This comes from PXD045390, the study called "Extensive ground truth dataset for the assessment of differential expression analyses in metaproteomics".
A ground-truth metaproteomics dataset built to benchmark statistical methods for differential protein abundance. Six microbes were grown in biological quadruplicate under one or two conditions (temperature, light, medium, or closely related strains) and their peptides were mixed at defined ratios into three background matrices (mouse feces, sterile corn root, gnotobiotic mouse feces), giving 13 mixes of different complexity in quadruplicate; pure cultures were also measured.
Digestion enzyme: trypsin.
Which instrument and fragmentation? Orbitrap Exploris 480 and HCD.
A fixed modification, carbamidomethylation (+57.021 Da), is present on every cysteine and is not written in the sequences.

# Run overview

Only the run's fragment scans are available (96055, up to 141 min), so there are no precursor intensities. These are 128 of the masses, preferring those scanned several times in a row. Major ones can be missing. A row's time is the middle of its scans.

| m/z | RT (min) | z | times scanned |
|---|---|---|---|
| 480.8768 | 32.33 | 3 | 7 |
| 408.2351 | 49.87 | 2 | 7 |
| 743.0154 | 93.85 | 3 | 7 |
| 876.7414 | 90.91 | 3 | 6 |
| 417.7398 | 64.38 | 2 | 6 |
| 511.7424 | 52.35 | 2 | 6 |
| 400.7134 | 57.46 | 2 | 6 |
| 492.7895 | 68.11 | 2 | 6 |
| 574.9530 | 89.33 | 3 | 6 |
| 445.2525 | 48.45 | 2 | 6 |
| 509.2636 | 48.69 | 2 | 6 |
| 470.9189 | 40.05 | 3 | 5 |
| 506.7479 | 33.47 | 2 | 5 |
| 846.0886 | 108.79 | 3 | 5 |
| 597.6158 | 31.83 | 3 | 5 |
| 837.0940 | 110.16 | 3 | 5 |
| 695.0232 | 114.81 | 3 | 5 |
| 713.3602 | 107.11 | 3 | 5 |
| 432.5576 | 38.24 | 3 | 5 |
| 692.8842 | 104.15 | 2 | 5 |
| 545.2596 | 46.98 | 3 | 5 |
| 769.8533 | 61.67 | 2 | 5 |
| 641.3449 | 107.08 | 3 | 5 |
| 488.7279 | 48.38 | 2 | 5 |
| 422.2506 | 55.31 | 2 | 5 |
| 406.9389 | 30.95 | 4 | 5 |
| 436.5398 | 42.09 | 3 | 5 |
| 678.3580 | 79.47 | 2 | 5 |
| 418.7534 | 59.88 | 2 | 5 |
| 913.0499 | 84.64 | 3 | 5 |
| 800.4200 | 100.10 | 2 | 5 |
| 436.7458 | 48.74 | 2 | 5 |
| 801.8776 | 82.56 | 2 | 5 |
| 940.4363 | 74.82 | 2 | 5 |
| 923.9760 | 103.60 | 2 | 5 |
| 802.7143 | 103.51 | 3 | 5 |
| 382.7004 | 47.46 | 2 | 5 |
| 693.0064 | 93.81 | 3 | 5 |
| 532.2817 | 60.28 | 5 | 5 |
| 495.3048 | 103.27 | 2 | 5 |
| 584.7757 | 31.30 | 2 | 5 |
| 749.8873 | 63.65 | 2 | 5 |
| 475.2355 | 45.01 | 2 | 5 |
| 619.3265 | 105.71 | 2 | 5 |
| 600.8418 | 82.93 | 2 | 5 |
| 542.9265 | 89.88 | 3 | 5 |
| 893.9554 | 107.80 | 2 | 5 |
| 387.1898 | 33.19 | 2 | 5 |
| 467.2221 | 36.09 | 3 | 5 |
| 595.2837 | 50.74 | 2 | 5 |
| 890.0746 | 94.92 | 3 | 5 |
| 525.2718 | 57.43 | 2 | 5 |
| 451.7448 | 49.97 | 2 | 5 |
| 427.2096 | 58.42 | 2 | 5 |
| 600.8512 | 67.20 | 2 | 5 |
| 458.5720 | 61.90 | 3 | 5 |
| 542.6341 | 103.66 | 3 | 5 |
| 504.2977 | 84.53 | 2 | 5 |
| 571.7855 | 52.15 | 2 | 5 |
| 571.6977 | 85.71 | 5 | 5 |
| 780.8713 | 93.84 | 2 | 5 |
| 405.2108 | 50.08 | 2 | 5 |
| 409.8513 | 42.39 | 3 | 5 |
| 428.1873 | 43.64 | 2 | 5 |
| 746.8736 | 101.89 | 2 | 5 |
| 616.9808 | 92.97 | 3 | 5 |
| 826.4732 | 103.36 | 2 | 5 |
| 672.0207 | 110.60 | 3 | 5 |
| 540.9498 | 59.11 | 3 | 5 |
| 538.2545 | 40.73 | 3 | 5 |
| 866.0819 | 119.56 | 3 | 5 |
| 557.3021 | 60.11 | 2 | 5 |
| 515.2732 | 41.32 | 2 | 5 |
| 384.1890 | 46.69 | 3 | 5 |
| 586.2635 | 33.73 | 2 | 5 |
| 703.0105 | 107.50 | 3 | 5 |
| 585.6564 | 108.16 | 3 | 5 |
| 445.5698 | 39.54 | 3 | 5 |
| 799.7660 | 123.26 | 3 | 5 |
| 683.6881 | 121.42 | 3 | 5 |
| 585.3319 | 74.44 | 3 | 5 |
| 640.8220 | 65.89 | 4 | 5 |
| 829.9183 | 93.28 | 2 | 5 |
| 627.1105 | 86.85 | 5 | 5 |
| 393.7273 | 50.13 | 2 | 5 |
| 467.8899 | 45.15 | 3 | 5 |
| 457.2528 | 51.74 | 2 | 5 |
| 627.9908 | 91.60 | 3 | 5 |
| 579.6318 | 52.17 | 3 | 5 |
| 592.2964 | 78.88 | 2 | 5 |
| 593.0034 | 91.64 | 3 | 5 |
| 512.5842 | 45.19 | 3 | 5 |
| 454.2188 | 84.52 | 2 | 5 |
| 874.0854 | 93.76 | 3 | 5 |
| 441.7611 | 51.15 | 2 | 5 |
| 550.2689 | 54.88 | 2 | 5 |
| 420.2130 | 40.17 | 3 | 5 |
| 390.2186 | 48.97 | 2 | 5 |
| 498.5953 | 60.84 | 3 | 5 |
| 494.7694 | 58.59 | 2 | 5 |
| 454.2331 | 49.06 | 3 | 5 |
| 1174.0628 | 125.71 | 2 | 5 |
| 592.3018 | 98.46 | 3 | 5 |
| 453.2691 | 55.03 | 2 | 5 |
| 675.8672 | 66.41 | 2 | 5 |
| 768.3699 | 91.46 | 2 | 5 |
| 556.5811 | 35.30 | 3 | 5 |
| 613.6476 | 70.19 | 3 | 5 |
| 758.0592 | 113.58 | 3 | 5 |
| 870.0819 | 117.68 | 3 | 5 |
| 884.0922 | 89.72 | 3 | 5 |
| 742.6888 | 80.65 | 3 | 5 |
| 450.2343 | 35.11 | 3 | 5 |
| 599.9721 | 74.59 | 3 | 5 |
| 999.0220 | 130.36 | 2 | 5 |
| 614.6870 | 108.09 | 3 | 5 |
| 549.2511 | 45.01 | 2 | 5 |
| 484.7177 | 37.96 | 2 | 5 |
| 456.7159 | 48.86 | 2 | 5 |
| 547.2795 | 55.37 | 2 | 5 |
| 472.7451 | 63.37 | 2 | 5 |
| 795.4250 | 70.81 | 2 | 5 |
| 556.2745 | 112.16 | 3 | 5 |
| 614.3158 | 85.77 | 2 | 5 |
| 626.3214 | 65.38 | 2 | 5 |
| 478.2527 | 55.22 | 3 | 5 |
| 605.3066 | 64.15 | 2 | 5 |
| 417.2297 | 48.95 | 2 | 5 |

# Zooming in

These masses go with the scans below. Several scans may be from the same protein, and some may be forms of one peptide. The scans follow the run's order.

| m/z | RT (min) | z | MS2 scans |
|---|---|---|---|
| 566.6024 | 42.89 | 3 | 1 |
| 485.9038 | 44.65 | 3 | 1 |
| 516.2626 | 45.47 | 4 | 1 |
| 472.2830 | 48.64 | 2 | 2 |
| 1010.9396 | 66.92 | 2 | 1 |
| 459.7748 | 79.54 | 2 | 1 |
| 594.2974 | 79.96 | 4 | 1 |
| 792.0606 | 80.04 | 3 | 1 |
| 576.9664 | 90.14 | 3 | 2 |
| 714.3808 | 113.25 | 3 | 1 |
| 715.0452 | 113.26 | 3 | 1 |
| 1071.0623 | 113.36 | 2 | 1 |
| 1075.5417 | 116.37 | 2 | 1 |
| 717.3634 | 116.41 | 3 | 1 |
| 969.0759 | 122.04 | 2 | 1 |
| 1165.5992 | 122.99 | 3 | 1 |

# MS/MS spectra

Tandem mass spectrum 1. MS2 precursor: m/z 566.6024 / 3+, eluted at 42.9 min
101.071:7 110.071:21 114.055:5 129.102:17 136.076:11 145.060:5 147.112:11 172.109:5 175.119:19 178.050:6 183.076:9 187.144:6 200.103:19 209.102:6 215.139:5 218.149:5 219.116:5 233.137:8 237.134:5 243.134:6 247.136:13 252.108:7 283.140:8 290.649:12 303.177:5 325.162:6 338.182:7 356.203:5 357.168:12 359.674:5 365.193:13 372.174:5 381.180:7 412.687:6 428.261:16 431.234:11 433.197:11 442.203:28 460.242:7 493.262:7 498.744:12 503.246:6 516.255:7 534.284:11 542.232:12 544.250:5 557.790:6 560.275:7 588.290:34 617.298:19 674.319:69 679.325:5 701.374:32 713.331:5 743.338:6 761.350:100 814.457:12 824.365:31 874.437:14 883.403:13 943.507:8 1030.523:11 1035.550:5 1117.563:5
Proposed peptides: none found
A peptide near this m/z would explain some peaks: RAAGHSSSEIICGPVR (3+, m/z 566.29): y1 175.119, b4 356.203, y4 428.261, b5 493.262, y5 588.290, y6 701.374, y7 814.457, b9 883.403, y8 943.507, y10 1117.563

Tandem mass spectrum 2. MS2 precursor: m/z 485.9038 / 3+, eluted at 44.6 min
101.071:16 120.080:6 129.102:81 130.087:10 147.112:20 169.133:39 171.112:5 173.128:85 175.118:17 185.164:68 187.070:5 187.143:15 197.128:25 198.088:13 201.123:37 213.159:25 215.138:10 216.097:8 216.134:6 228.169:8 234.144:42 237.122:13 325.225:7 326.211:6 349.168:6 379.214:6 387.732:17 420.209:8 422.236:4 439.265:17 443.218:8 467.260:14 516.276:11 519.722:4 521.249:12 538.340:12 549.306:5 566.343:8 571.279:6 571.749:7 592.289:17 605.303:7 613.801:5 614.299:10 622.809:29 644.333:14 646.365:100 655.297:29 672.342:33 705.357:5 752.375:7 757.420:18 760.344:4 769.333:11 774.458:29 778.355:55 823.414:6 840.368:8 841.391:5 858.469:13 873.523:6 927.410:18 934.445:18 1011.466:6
Proposed peptides:
- TVLSQSANPDHMR, confident, 99%
Assignments:
101.071 imm(Q)
173.128 a2
175.118 y1
201.123 b2
443.218 y3
519.722 y9-17^2
571.749 y10^2
655.297 y5
769.333 y6
840.368 y7
927.410 y8

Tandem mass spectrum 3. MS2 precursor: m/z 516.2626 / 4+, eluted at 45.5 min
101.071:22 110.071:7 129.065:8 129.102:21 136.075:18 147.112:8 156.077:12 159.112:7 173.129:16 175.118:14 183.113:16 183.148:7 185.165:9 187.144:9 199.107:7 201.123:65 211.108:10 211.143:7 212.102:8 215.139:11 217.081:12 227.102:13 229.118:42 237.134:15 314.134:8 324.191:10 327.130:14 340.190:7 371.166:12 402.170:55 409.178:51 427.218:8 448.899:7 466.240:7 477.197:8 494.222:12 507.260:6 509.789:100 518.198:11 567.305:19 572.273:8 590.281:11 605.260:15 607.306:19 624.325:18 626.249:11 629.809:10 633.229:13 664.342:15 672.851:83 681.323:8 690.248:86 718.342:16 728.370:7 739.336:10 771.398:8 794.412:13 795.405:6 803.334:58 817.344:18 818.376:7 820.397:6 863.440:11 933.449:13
Proposed peptides:
- LPESYQPNDPMHRPKPR, confident, 99%
Assignments:
101.071 imm(Q)
110.071 imm(H)
136.075 imm(Y)
175.118 y1
183.148 a2
211.143 b2
314.134 internal PES
327.130 internal PND
340.190 b3
427.218 b4
448.899 y11^3
477.197 internal PESY
509.789 y8^2
567.305 y9^2
572.273 b5-18
590.281 b5
605.260 internal PESYQ
624.325 y10^2
664.342 y11-17^2
672.851 y11^2
718.342 b6
728.370 y12-17^2
Probably co-isolated: EVLGDM[Oxidation]SGAH (2+, m/z 516.22): y1 156.077, b2 229.118, y4 371.166, y5 518.198, y6 633.229, y7 690.248, y8 803.334

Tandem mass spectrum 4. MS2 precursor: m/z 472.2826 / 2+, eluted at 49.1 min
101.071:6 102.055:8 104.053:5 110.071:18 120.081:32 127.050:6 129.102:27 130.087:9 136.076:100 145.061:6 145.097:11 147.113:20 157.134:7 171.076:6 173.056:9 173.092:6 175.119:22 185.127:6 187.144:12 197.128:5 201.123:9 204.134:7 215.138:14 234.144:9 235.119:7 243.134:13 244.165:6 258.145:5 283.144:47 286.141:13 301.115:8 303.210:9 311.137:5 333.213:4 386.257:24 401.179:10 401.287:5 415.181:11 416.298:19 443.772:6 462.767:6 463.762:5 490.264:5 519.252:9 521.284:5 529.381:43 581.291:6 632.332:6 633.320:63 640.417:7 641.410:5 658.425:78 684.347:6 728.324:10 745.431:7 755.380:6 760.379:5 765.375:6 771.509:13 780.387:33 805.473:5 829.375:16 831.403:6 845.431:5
Proposed peptides:
- GDIEILRK, possible, 50%
- GDLEILRK, possible, 50%
I/L variants: identical fragment masses.
Assignments for the first candidate:
102.055 imm(E)
129.102 y1-18
130.087 y1-17
145.061 a2
147.113 y1
173.056 b2
258.145 a3
286.141 b3
386.257 y6^2
415.181 b4
416.298 y3
443.772 y7^2
529.381 y4
640.417 y5-18
658.425 y5
771.509 y6

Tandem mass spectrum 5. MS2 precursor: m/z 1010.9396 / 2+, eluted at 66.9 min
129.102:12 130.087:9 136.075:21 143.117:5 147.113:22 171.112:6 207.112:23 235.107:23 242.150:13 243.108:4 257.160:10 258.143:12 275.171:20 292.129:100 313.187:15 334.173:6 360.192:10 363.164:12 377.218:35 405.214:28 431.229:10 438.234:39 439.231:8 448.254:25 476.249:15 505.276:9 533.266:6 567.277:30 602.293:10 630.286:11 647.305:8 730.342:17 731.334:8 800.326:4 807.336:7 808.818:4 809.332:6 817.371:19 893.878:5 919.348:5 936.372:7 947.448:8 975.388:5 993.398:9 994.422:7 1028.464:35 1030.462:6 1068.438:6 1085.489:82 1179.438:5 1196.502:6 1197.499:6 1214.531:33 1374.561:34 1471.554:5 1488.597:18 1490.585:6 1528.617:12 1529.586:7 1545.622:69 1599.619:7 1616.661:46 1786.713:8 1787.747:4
Proposed peptides:
- AYGLAGNCEGPNSYEYQK, confident, 99%
Assignments:
129.102 y1-18
130.087 y1-17
136.075 imm(Y)
143.117 internal GL-28
147.113 y1
171.112 internal GL
207.112 a2
235.107 b2
242.150 internal GLA
243.108 internal AGN
257.160 y2-18
258.143 y2-17
275.171 y2
292.129 b3
334.173 internal YGL
377.218 a4
405.214 b4
438.234 y3
448.254 a5
476.249 b5
505.276 a6
533.266 b6
567.277 y4
630.286 b7-17
647.305 b7
730.342 y5
800.326 y14-17^2
807.336 b8
817.371 y6
893.878 y16^2
919.348 b9-17
975.388 b10-18
993.398 b10
1028.464 y8
1085.489 y9
1197.499 y10-17
1214.531 y10
1374.561 y11
1488.597 y12
1545.622 y13
1599.619 y14-17
1616.661 y14

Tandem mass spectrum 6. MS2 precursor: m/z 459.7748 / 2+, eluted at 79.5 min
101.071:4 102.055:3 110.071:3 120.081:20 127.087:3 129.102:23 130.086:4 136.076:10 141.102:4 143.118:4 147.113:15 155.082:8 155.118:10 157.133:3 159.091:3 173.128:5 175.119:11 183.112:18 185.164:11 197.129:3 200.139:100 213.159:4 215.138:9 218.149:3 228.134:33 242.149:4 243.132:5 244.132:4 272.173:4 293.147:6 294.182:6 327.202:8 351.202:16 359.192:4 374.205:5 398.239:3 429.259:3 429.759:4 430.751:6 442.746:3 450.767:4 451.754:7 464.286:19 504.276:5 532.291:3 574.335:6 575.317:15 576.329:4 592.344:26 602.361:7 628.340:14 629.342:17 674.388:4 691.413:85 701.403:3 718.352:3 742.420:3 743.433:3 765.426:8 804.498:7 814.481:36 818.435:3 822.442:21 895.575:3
Proposed peptides:
- NLVQLGFK, confident, 99%
Assignments:
101.071 imm(Q)
120.081 imm(F)
129.102 y1-18
130.086 y1-17
147.113 y1
185.164 internal LV-28
200.139 a2
213.159 internal LV
228.134 b2
242.149 internal QL
294.182 y2
327.202 b3
351.202 y3
398.239 internal VQLG
450.767 precursor-18^2
464.286 y4
575.317 y5-17
592.344 y5
674.388 y6-17
691.413 y6
804.498 y7

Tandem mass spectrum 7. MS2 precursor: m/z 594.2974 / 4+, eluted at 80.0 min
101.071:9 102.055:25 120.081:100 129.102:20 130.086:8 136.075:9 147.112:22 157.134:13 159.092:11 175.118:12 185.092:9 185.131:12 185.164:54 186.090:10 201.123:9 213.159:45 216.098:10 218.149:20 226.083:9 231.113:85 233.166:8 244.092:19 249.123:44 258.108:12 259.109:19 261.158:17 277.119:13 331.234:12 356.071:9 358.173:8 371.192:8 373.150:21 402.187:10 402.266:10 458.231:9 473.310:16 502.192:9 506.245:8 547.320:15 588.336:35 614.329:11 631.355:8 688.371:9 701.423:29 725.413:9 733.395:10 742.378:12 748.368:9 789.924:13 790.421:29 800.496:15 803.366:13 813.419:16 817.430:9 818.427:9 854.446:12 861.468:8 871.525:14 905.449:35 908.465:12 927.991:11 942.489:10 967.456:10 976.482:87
Proposed peptides:
- EFNEFEEANKHQAVIDAALAK, confident, 99%
Assignments:
101.071 imm(Q)
102.055 a1
120.081 imm(F)
129.102 y1-18
130.086 y1-17
147.112 y1
201.123 y2-17
218.149 y2
249.123 a2
258.108 internal DAA
259.109 b2-18
277.119 b2
331.234 y3
371.192 internal IDAA
373.150 b3-18
402.266 y4
473.310 y5
502.192 b4-18
588.336 y6
701.423 y7
725.413 y14^2
789.924 y15^2
800.496 y8
854.446 y16^2
871.525 y9
927.991 y17^2
Probably co-isolated: VLADGWTAVTR (2+, m/z 594.82): y1 175.118, b2 213.159, y5 547.320, y6 733.395, y7 790.421, y8 905.449, y9 976.482

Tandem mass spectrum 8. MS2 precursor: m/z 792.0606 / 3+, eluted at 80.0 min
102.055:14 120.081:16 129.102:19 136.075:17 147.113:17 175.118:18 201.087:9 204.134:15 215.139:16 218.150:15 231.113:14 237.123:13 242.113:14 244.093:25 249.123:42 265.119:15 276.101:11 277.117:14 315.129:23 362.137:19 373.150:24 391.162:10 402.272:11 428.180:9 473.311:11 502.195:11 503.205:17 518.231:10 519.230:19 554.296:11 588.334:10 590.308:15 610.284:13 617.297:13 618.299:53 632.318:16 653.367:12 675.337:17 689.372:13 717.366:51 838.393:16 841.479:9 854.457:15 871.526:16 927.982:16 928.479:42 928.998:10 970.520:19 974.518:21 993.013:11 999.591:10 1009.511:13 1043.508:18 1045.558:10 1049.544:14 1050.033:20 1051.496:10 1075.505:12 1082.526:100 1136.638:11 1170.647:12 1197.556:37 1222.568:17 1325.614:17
The same neutral mass as scan 7, in a different charge state and at about the same time. Recurring here: that scan's y1, y2, y4, y5, y6, y9, y16^2 and y17^2.
Proposed peptides:
- EFNEFEEANKHQAVIDAALAK, confident, 99%
Assignments:
102.055 a1
120.081 imm(F)
129.102 y1-18
147.113 y1
218.150 y2
249.123 a2
277.117 b2
315.129 internal EAN
373.150 b3-18
391.162 b3
402.272 y4
473.311 y5
502.195 b4-18
588.334 y6
854.457 y16^2
871.526 y9
927.982 y17^2
999.591 y10
1049.544 y19^2
1136.638 y11

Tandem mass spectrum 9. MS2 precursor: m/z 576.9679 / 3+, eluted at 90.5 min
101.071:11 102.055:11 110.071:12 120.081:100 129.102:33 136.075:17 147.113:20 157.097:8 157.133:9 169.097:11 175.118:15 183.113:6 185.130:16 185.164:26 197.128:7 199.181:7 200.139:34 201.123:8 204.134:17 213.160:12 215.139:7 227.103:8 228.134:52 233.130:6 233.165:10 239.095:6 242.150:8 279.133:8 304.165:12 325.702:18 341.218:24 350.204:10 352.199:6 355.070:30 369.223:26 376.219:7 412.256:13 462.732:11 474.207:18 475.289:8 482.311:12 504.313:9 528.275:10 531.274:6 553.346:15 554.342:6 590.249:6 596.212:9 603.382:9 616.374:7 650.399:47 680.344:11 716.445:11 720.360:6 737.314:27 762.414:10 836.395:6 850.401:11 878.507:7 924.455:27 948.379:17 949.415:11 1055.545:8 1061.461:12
Proposed peptides:
- QGLAPDHMDIPALPPR selected as M+1, probable, 85%
- something else, unlikely, 15%
Assignments:
101.071 a1
110.071 imm(H)
175.118 y1
242.150 internal GLA
325.702 y6^2
352.199 b4-18
369.223 y3
474.207 b9-18^2
482.311 y4
553.346 y5
596.212 internal PDHMD
650.399 y6
680.344 b13^2
720.360 b14-17^2
850.401 b8
878.507 y8
948.379 b9-17
1061.461 b10-17

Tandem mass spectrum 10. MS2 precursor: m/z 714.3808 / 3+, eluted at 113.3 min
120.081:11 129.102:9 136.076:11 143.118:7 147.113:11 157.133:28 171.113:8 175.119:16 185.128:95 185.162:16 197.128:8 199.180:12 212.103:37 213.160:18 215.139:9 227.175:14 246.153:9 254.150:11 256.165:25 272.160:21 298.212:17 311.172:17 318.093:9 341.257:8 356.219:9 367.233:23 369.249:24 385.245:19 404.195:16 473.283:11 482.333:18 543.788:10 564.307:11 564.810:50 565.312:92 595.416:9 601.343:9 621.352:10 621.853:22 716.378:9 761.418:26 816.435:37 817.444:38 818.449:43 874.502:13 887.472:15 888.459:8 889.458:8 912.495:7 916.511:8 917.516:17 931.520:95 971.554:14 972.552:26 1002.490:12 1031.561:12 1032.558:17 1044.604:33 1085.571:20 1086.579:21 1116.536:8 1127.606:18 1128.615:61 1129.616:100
Proposed peptides:
- LAALLLSDDLNDATNQNLAR, confident, 99%
Assignments:
157.133 a2
175.119 y1
185.128 b2
246.153 y2
256.165 b3
298.212 internal ALL
318.093 internal SDD
341.257 a4
369.249 b4
473.283 y4
482.333 b5
595.416 b6
601.343 y5
816.435 y7
817.444 y7 isotope
887.472 y8
912.495 b9
1002.490 y9
1116.536 y10

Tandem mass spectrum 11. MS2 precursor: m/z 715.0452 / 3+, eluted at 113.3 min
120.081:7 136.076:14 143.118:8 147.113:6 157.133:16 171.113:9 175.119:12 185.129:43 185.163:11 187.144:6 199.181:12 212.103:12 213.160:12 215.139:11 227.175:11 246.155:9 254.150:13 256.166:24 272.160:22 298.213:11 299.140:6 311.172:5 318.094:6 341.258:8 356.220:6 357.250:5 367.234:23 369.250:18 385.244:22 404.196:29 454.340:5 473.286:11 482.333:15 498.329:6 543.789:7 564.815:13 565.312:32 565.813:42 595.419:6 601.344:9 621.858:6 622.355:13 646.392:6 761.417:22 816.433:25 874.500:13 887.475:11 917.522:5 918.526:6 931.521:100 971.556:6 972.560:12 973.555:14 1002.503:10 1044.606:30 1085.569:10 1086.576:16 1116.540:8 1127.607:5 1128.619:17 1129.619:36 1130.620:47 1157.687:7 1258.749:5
Proposed peptides:
- LAALLLSDDLNDATNQNLAR selected as M+2, confident, 99%
Assignments:
157.133 a2
175.119 y1
185.129 b2
246.155 y2
256.166 b3
298.213 internal ALL
318.094 internal SDD
369.250 b4
454.340 a5
473.286 y4
482.333 b5
595.419 b6
601.344 y5
816.433 y7
887.475 y8
1002.503 y9
1116.540 y10

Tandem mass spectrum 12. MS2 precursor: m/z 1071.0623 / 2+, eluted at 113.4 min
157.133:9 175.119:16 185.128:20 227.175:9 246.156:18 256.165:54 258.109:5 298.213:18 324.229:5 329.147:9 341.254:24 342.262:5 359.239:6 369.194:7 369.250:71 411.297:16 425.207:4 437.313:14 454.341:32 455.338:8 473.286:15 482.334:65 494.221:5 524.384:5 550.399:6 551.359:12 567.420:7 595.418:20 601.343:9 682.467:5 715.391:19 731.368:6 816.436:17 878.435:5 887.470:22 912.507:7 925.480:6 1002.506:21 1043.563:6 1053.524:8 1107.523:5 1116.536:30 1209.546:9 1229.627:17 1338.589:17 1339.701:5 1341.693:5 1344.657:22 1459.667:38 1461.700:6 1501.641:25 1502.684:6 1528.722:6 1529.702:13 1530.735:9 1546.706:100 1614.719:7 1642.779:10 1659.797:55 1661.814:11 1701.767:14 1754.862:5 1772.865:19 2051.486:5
The same neutral mass as scan 10, in a different charge state and at about the same time. Recurring here: scan 10's y1, y2, y4, y5, y7, y8, y9 and y10.
Proposed peptides:
- LAALLLSDDLNDATNQNLAR, confident, 99%
Assignments:
157.133 a2
175.119 y1
185.128 b2
227.175 internal LL
246.156 y2
256.165 b3
298.213 internal ALL
341.254 a4
359.239 y3
369.250 b4
411.297 internal ALLL
454.341 a5
473.286 y4
482.334 b5
567.420 a6
595.418 b6
601.343 y5
715.391 y6
816.436 y7
878.435 y16-17^2
887.470 y8
912.507 b9
1002.506 y9
1116.536 y10
1229.627 y11
1344.657 y12
1459.667 y13
1528.722 y14-18
1529.702 y14-17
1546.706 y14
1642.779 y15-17
1659.797 y15
1754.862 y16-18
1772.865 y16

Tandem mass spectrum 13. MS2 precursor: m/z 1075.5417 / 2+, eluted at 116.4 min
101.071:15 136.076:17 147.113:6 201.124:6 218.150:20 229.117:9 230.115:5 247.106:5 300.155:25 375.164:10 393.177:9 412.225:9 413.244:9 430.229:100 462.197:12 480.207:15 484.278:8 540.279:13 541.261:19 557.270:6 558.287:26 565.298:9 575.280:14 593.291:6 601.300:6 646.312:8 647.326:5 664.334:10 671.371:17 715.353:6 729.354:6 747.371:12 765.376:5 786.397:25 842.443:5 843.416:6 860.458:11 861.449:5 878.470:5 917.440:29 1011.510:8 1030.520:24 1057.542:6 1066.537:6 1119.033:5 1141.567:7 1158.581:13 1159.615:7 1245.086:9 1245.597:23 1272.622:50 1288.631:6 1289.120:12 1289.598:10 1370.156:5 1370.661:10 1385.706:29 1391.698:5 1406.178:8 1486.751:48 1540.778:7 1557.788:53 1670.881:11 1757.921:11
Proposed peptides:
- YTQSLATLNQLMDIQPDAK, confident, 99%
Assignments:
101.071 imm(Q)
136.076 imm(Y)
147.113 y1
201.124 y2-17
218.150 y2
229.117 internal DI
230.115 internal TQ
247.106 b2-18
375.164 b3-18
393.177 b3
430.229 y4
462.197 b4-18
480.207 b4
540.279 y5-18
541.261 y5-17
558.287 y5
565.298 a5
575.280 b5-18
593.291 b5
646.312 b6-18
664.334 b6
671.371 y6
747.371 b7-18
765.376 b7
786.397 y7
917.440 y8
1030.520 y9
1066.537 precursor-18^2
1158.581 y10
1272.622 y11
1385.706 y12
1486.751 y13
1540.778 y14-17
1557.788 y14
1670.881 y15
1757.921 y16

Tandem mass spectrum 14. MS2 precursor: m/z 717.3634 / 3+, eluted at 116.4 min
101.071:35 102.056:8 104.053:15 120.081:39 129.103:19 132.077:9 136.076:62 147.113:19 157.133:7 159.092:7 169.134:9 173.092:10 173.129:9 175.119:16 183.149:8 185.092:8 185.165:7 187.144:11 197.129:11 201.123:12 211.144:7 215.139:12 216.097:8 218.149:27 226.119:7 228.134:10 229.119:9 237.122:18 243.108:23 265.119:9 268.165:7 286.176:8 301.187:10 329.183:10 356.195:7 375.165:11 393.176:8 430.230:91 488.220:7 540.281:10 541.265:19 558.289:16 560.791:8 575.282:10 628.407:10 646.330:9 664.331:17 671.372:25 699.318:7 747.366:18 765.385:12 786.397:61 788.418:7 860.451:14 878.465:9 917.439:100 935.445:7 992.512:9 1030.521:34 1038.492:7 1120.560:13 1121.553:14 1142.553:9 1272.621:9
Same neutral mass as scan 13, in a different charge state and at about the same time. Shared peaks include scan 13's y2, y4, y5, y6, y7, y8, y9 and y11.
Proposed peptides:
- YTQSLATLNQLMDIQPDAK, confident, 99%
Assignments:
101.071 imm(Q)
104.053 imm(M)
129.103 y1-18
136.076 imm(Y)
147.113 y1
173.092 internal AT
187.144 internal TL-28
197.129 internal TL-18
201.123 y2-17
215.139 internal TL
216.097 internal QS
218.149 y2
226.119 internal QP
228.134 internal LN
229.119 internal DI
237.122 a2
243.108 internal NQ
265.119 b2
268.165 internal LAT-18
286.176 internal LAT
329.183 internal QSL
356.195 internal LNQ
375.165 b3-18
393.176 b3
430.230 y4
488.220 internal QLMD
540.281 y5-18
541.265 y5-17
558.289 y5
575.282 b5-18
664.331 b6
671.372 y6
747.366 b7-18
765.385 b7
786.397 y7
860.451 b8-18
878.465 b8
917.439 y8
992.512 b9
1030.521 y9
1120.560 b10
1272.621 y11

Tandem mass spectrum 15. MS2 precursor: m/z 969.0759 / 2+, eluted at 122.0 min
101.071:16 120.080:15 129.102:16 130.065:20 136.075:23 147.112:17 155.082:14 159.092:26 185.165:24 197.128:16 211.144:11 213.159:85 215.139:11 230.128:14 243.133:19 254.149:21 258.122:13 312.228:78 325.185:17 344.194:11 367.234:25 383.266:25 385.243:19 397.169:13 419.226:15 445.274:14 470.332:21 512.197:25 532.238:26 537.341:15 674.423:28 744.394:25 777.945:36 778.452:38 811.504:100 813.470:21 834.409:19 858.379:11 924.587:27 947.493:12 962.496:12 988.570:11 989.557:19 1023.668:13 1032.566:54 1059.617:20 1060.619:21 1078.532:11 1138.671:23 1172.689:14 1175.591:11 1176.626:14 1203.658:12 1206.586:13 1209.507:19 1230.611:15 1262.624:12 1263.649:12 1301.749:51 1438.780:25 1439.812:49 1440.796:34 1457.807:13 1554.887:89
Proposed peptides:
- LVVAPGVYDVLPLGVAVQK, confident, 99%
Assignments:
101.071 imm(Q)
129.102 y1-18
136.075 imm(Y)
147.112 y1
155.082 internal PG
185.165 a2
211.144 internal LP
213.159 b2
254.149 internal PGV
312.228 b3
325.185 internal VAPG
367.234 internal VVAP
383.266 b4
445.274 y4
532.238 internal PGVYD
537.341 b6
777.945 y15^2
778.452 y15^2 isotope
811.504 y8
813.470 y16^2
924.587 y9
1023.668 y10
1138.671 y11
1301.749 y12
1439.812 y14-18
1440.796 y14-17
1554.887 y15

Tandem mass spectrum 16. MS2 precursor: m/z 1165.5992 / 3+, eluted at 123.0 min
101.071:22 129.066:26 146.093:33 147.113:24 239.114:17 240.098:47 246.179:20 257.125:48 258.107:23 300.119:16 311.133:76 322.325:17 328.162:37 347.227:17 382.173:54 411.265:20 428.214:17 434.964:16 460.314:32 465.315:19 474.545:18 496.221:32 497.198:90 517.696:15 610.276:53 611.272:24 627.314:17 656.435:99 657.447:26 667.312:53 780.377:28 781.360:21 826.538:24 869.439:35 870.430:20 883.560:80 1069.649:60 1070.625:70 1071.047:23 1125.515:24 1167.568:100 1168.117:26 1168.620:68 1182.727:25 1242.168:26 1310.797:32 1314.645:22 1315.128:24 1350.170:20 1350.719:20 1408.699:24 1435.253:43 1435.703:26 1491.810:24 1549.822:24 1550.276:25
Proposed peptides:
- QQAADLGIDTFPVN[Deamidated]GHTTTSEQLWGGLPVLTVK, probable, 85%
- something else, unlikely, 15%
Assignments:
101.071 a1
147.113 y1
239.114 b2-18
240.098 b2-17
246.179 y2
257.125 b2
258.107 internal EQ
311.133 b3-17
328.162 b3
347.227 y3
382.173 b4-17
460.314 y4
496.221 b5-18
497.198 b5-17
610.276 b6-17
627.314 b6
656.435 y6
667.312 b7-17
780.377 b8-17
826.538 y8
883.560 y9
1069.649 y10
1168.117 y22^2
1168.620 y22^2 isotope
1182.727 y11
1310.797 y12

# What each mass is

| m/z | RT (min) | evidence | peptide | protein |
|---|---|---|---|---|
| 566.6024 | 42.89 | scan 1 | unlabelled | - |
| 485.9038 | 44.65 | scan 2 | TVLSQSANPDHMR | Conserved hypothetical TPR repeat protein (Q1MLE2) |
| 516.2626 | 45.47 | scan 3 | LPESYQPNDPMHRPKPR | Conserved hypothetical TPR repeat protein (Q1MLE2) |
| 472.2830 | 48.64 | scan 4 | GDIEILRK (I or L uncertain) | Conserved hypothetical TPR repeat protein (Q1MLE2) |
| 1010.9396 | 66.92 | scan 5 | AYGLAGNCEGPNSYEYQK | Conserved hypothetical TPR repeat protein (Q1MLE2) |
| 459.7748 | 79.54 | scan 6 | NLVQLGFK | Conserved hypothetical TPR repeat protein (Q1MLE2) |
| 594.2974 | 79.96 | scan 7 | EFNEFEEANKHQAVIDAALAK | Conserved hypothetical TPR repeat protein (Q1MLE2) |
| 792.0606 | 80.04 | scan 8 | EFNEFEEANKHQAVIDAALAK | Conserved hypothetical TPR repeat protein (Q1MLE2) |
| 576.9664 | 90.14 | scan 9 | QGLAPDHMDIPALPPR selected as M+1 | Conserved hypothetical TPR repeat protein (Q1MLE2) |
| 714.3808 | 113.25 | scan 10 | LAALLLSDDLNDATNQNLAR | Conserved hypothetical TPR repeat protein (Q1MLE2) |
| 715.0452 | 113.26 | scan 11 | LAALLLSDDLNDATNQNLAR selected as M+2 | Conserved hypothetical TPR repeat protein (Q1MLE2) |
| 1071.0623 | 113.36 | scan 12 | LAALLLSDDLNDATNQNLAR | Conserved hypothetical TPR repeat protein (Q1MLE2) |
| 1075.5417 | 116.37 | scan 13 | YTQSLATLNQLMDIQPDAK | Conserved hypothetical TPR repeat protein (Q1MLE2) |
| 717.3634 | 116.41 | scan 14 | YTQSLATLNQLMDIQPDAK | Conserved hypothetical TPR repeat protein (Q1MLE2) |
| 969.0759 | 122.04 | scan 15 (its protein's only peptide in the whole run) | LVVAPGVYDVLPLGVAVQK | Exported solute-binding protein (Q1M9F7) (rests on one peptide) |
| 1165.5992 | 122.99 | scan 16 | QQAADLGIDTFPVN[Deamidated]GHTTTSEQLWGGLPVLTVK | Conserved hypothetical TPR repeat protein (Q1MLE2) |

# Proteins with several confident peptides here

- Scans 2, 3, 4, 5, 6, 7, 8, 9, 10, 11, 12, 13, 14 and 16: 10 peptides of Conserved hypothetical TPR repeat protein (RL0717, Q1MLE2, Rhizobium johnstonii). These scans cover residues 38-56, 64-71, 77-94, 148-180, 202-230, 418-434, 521-553 and 635-650 of its 657 residues.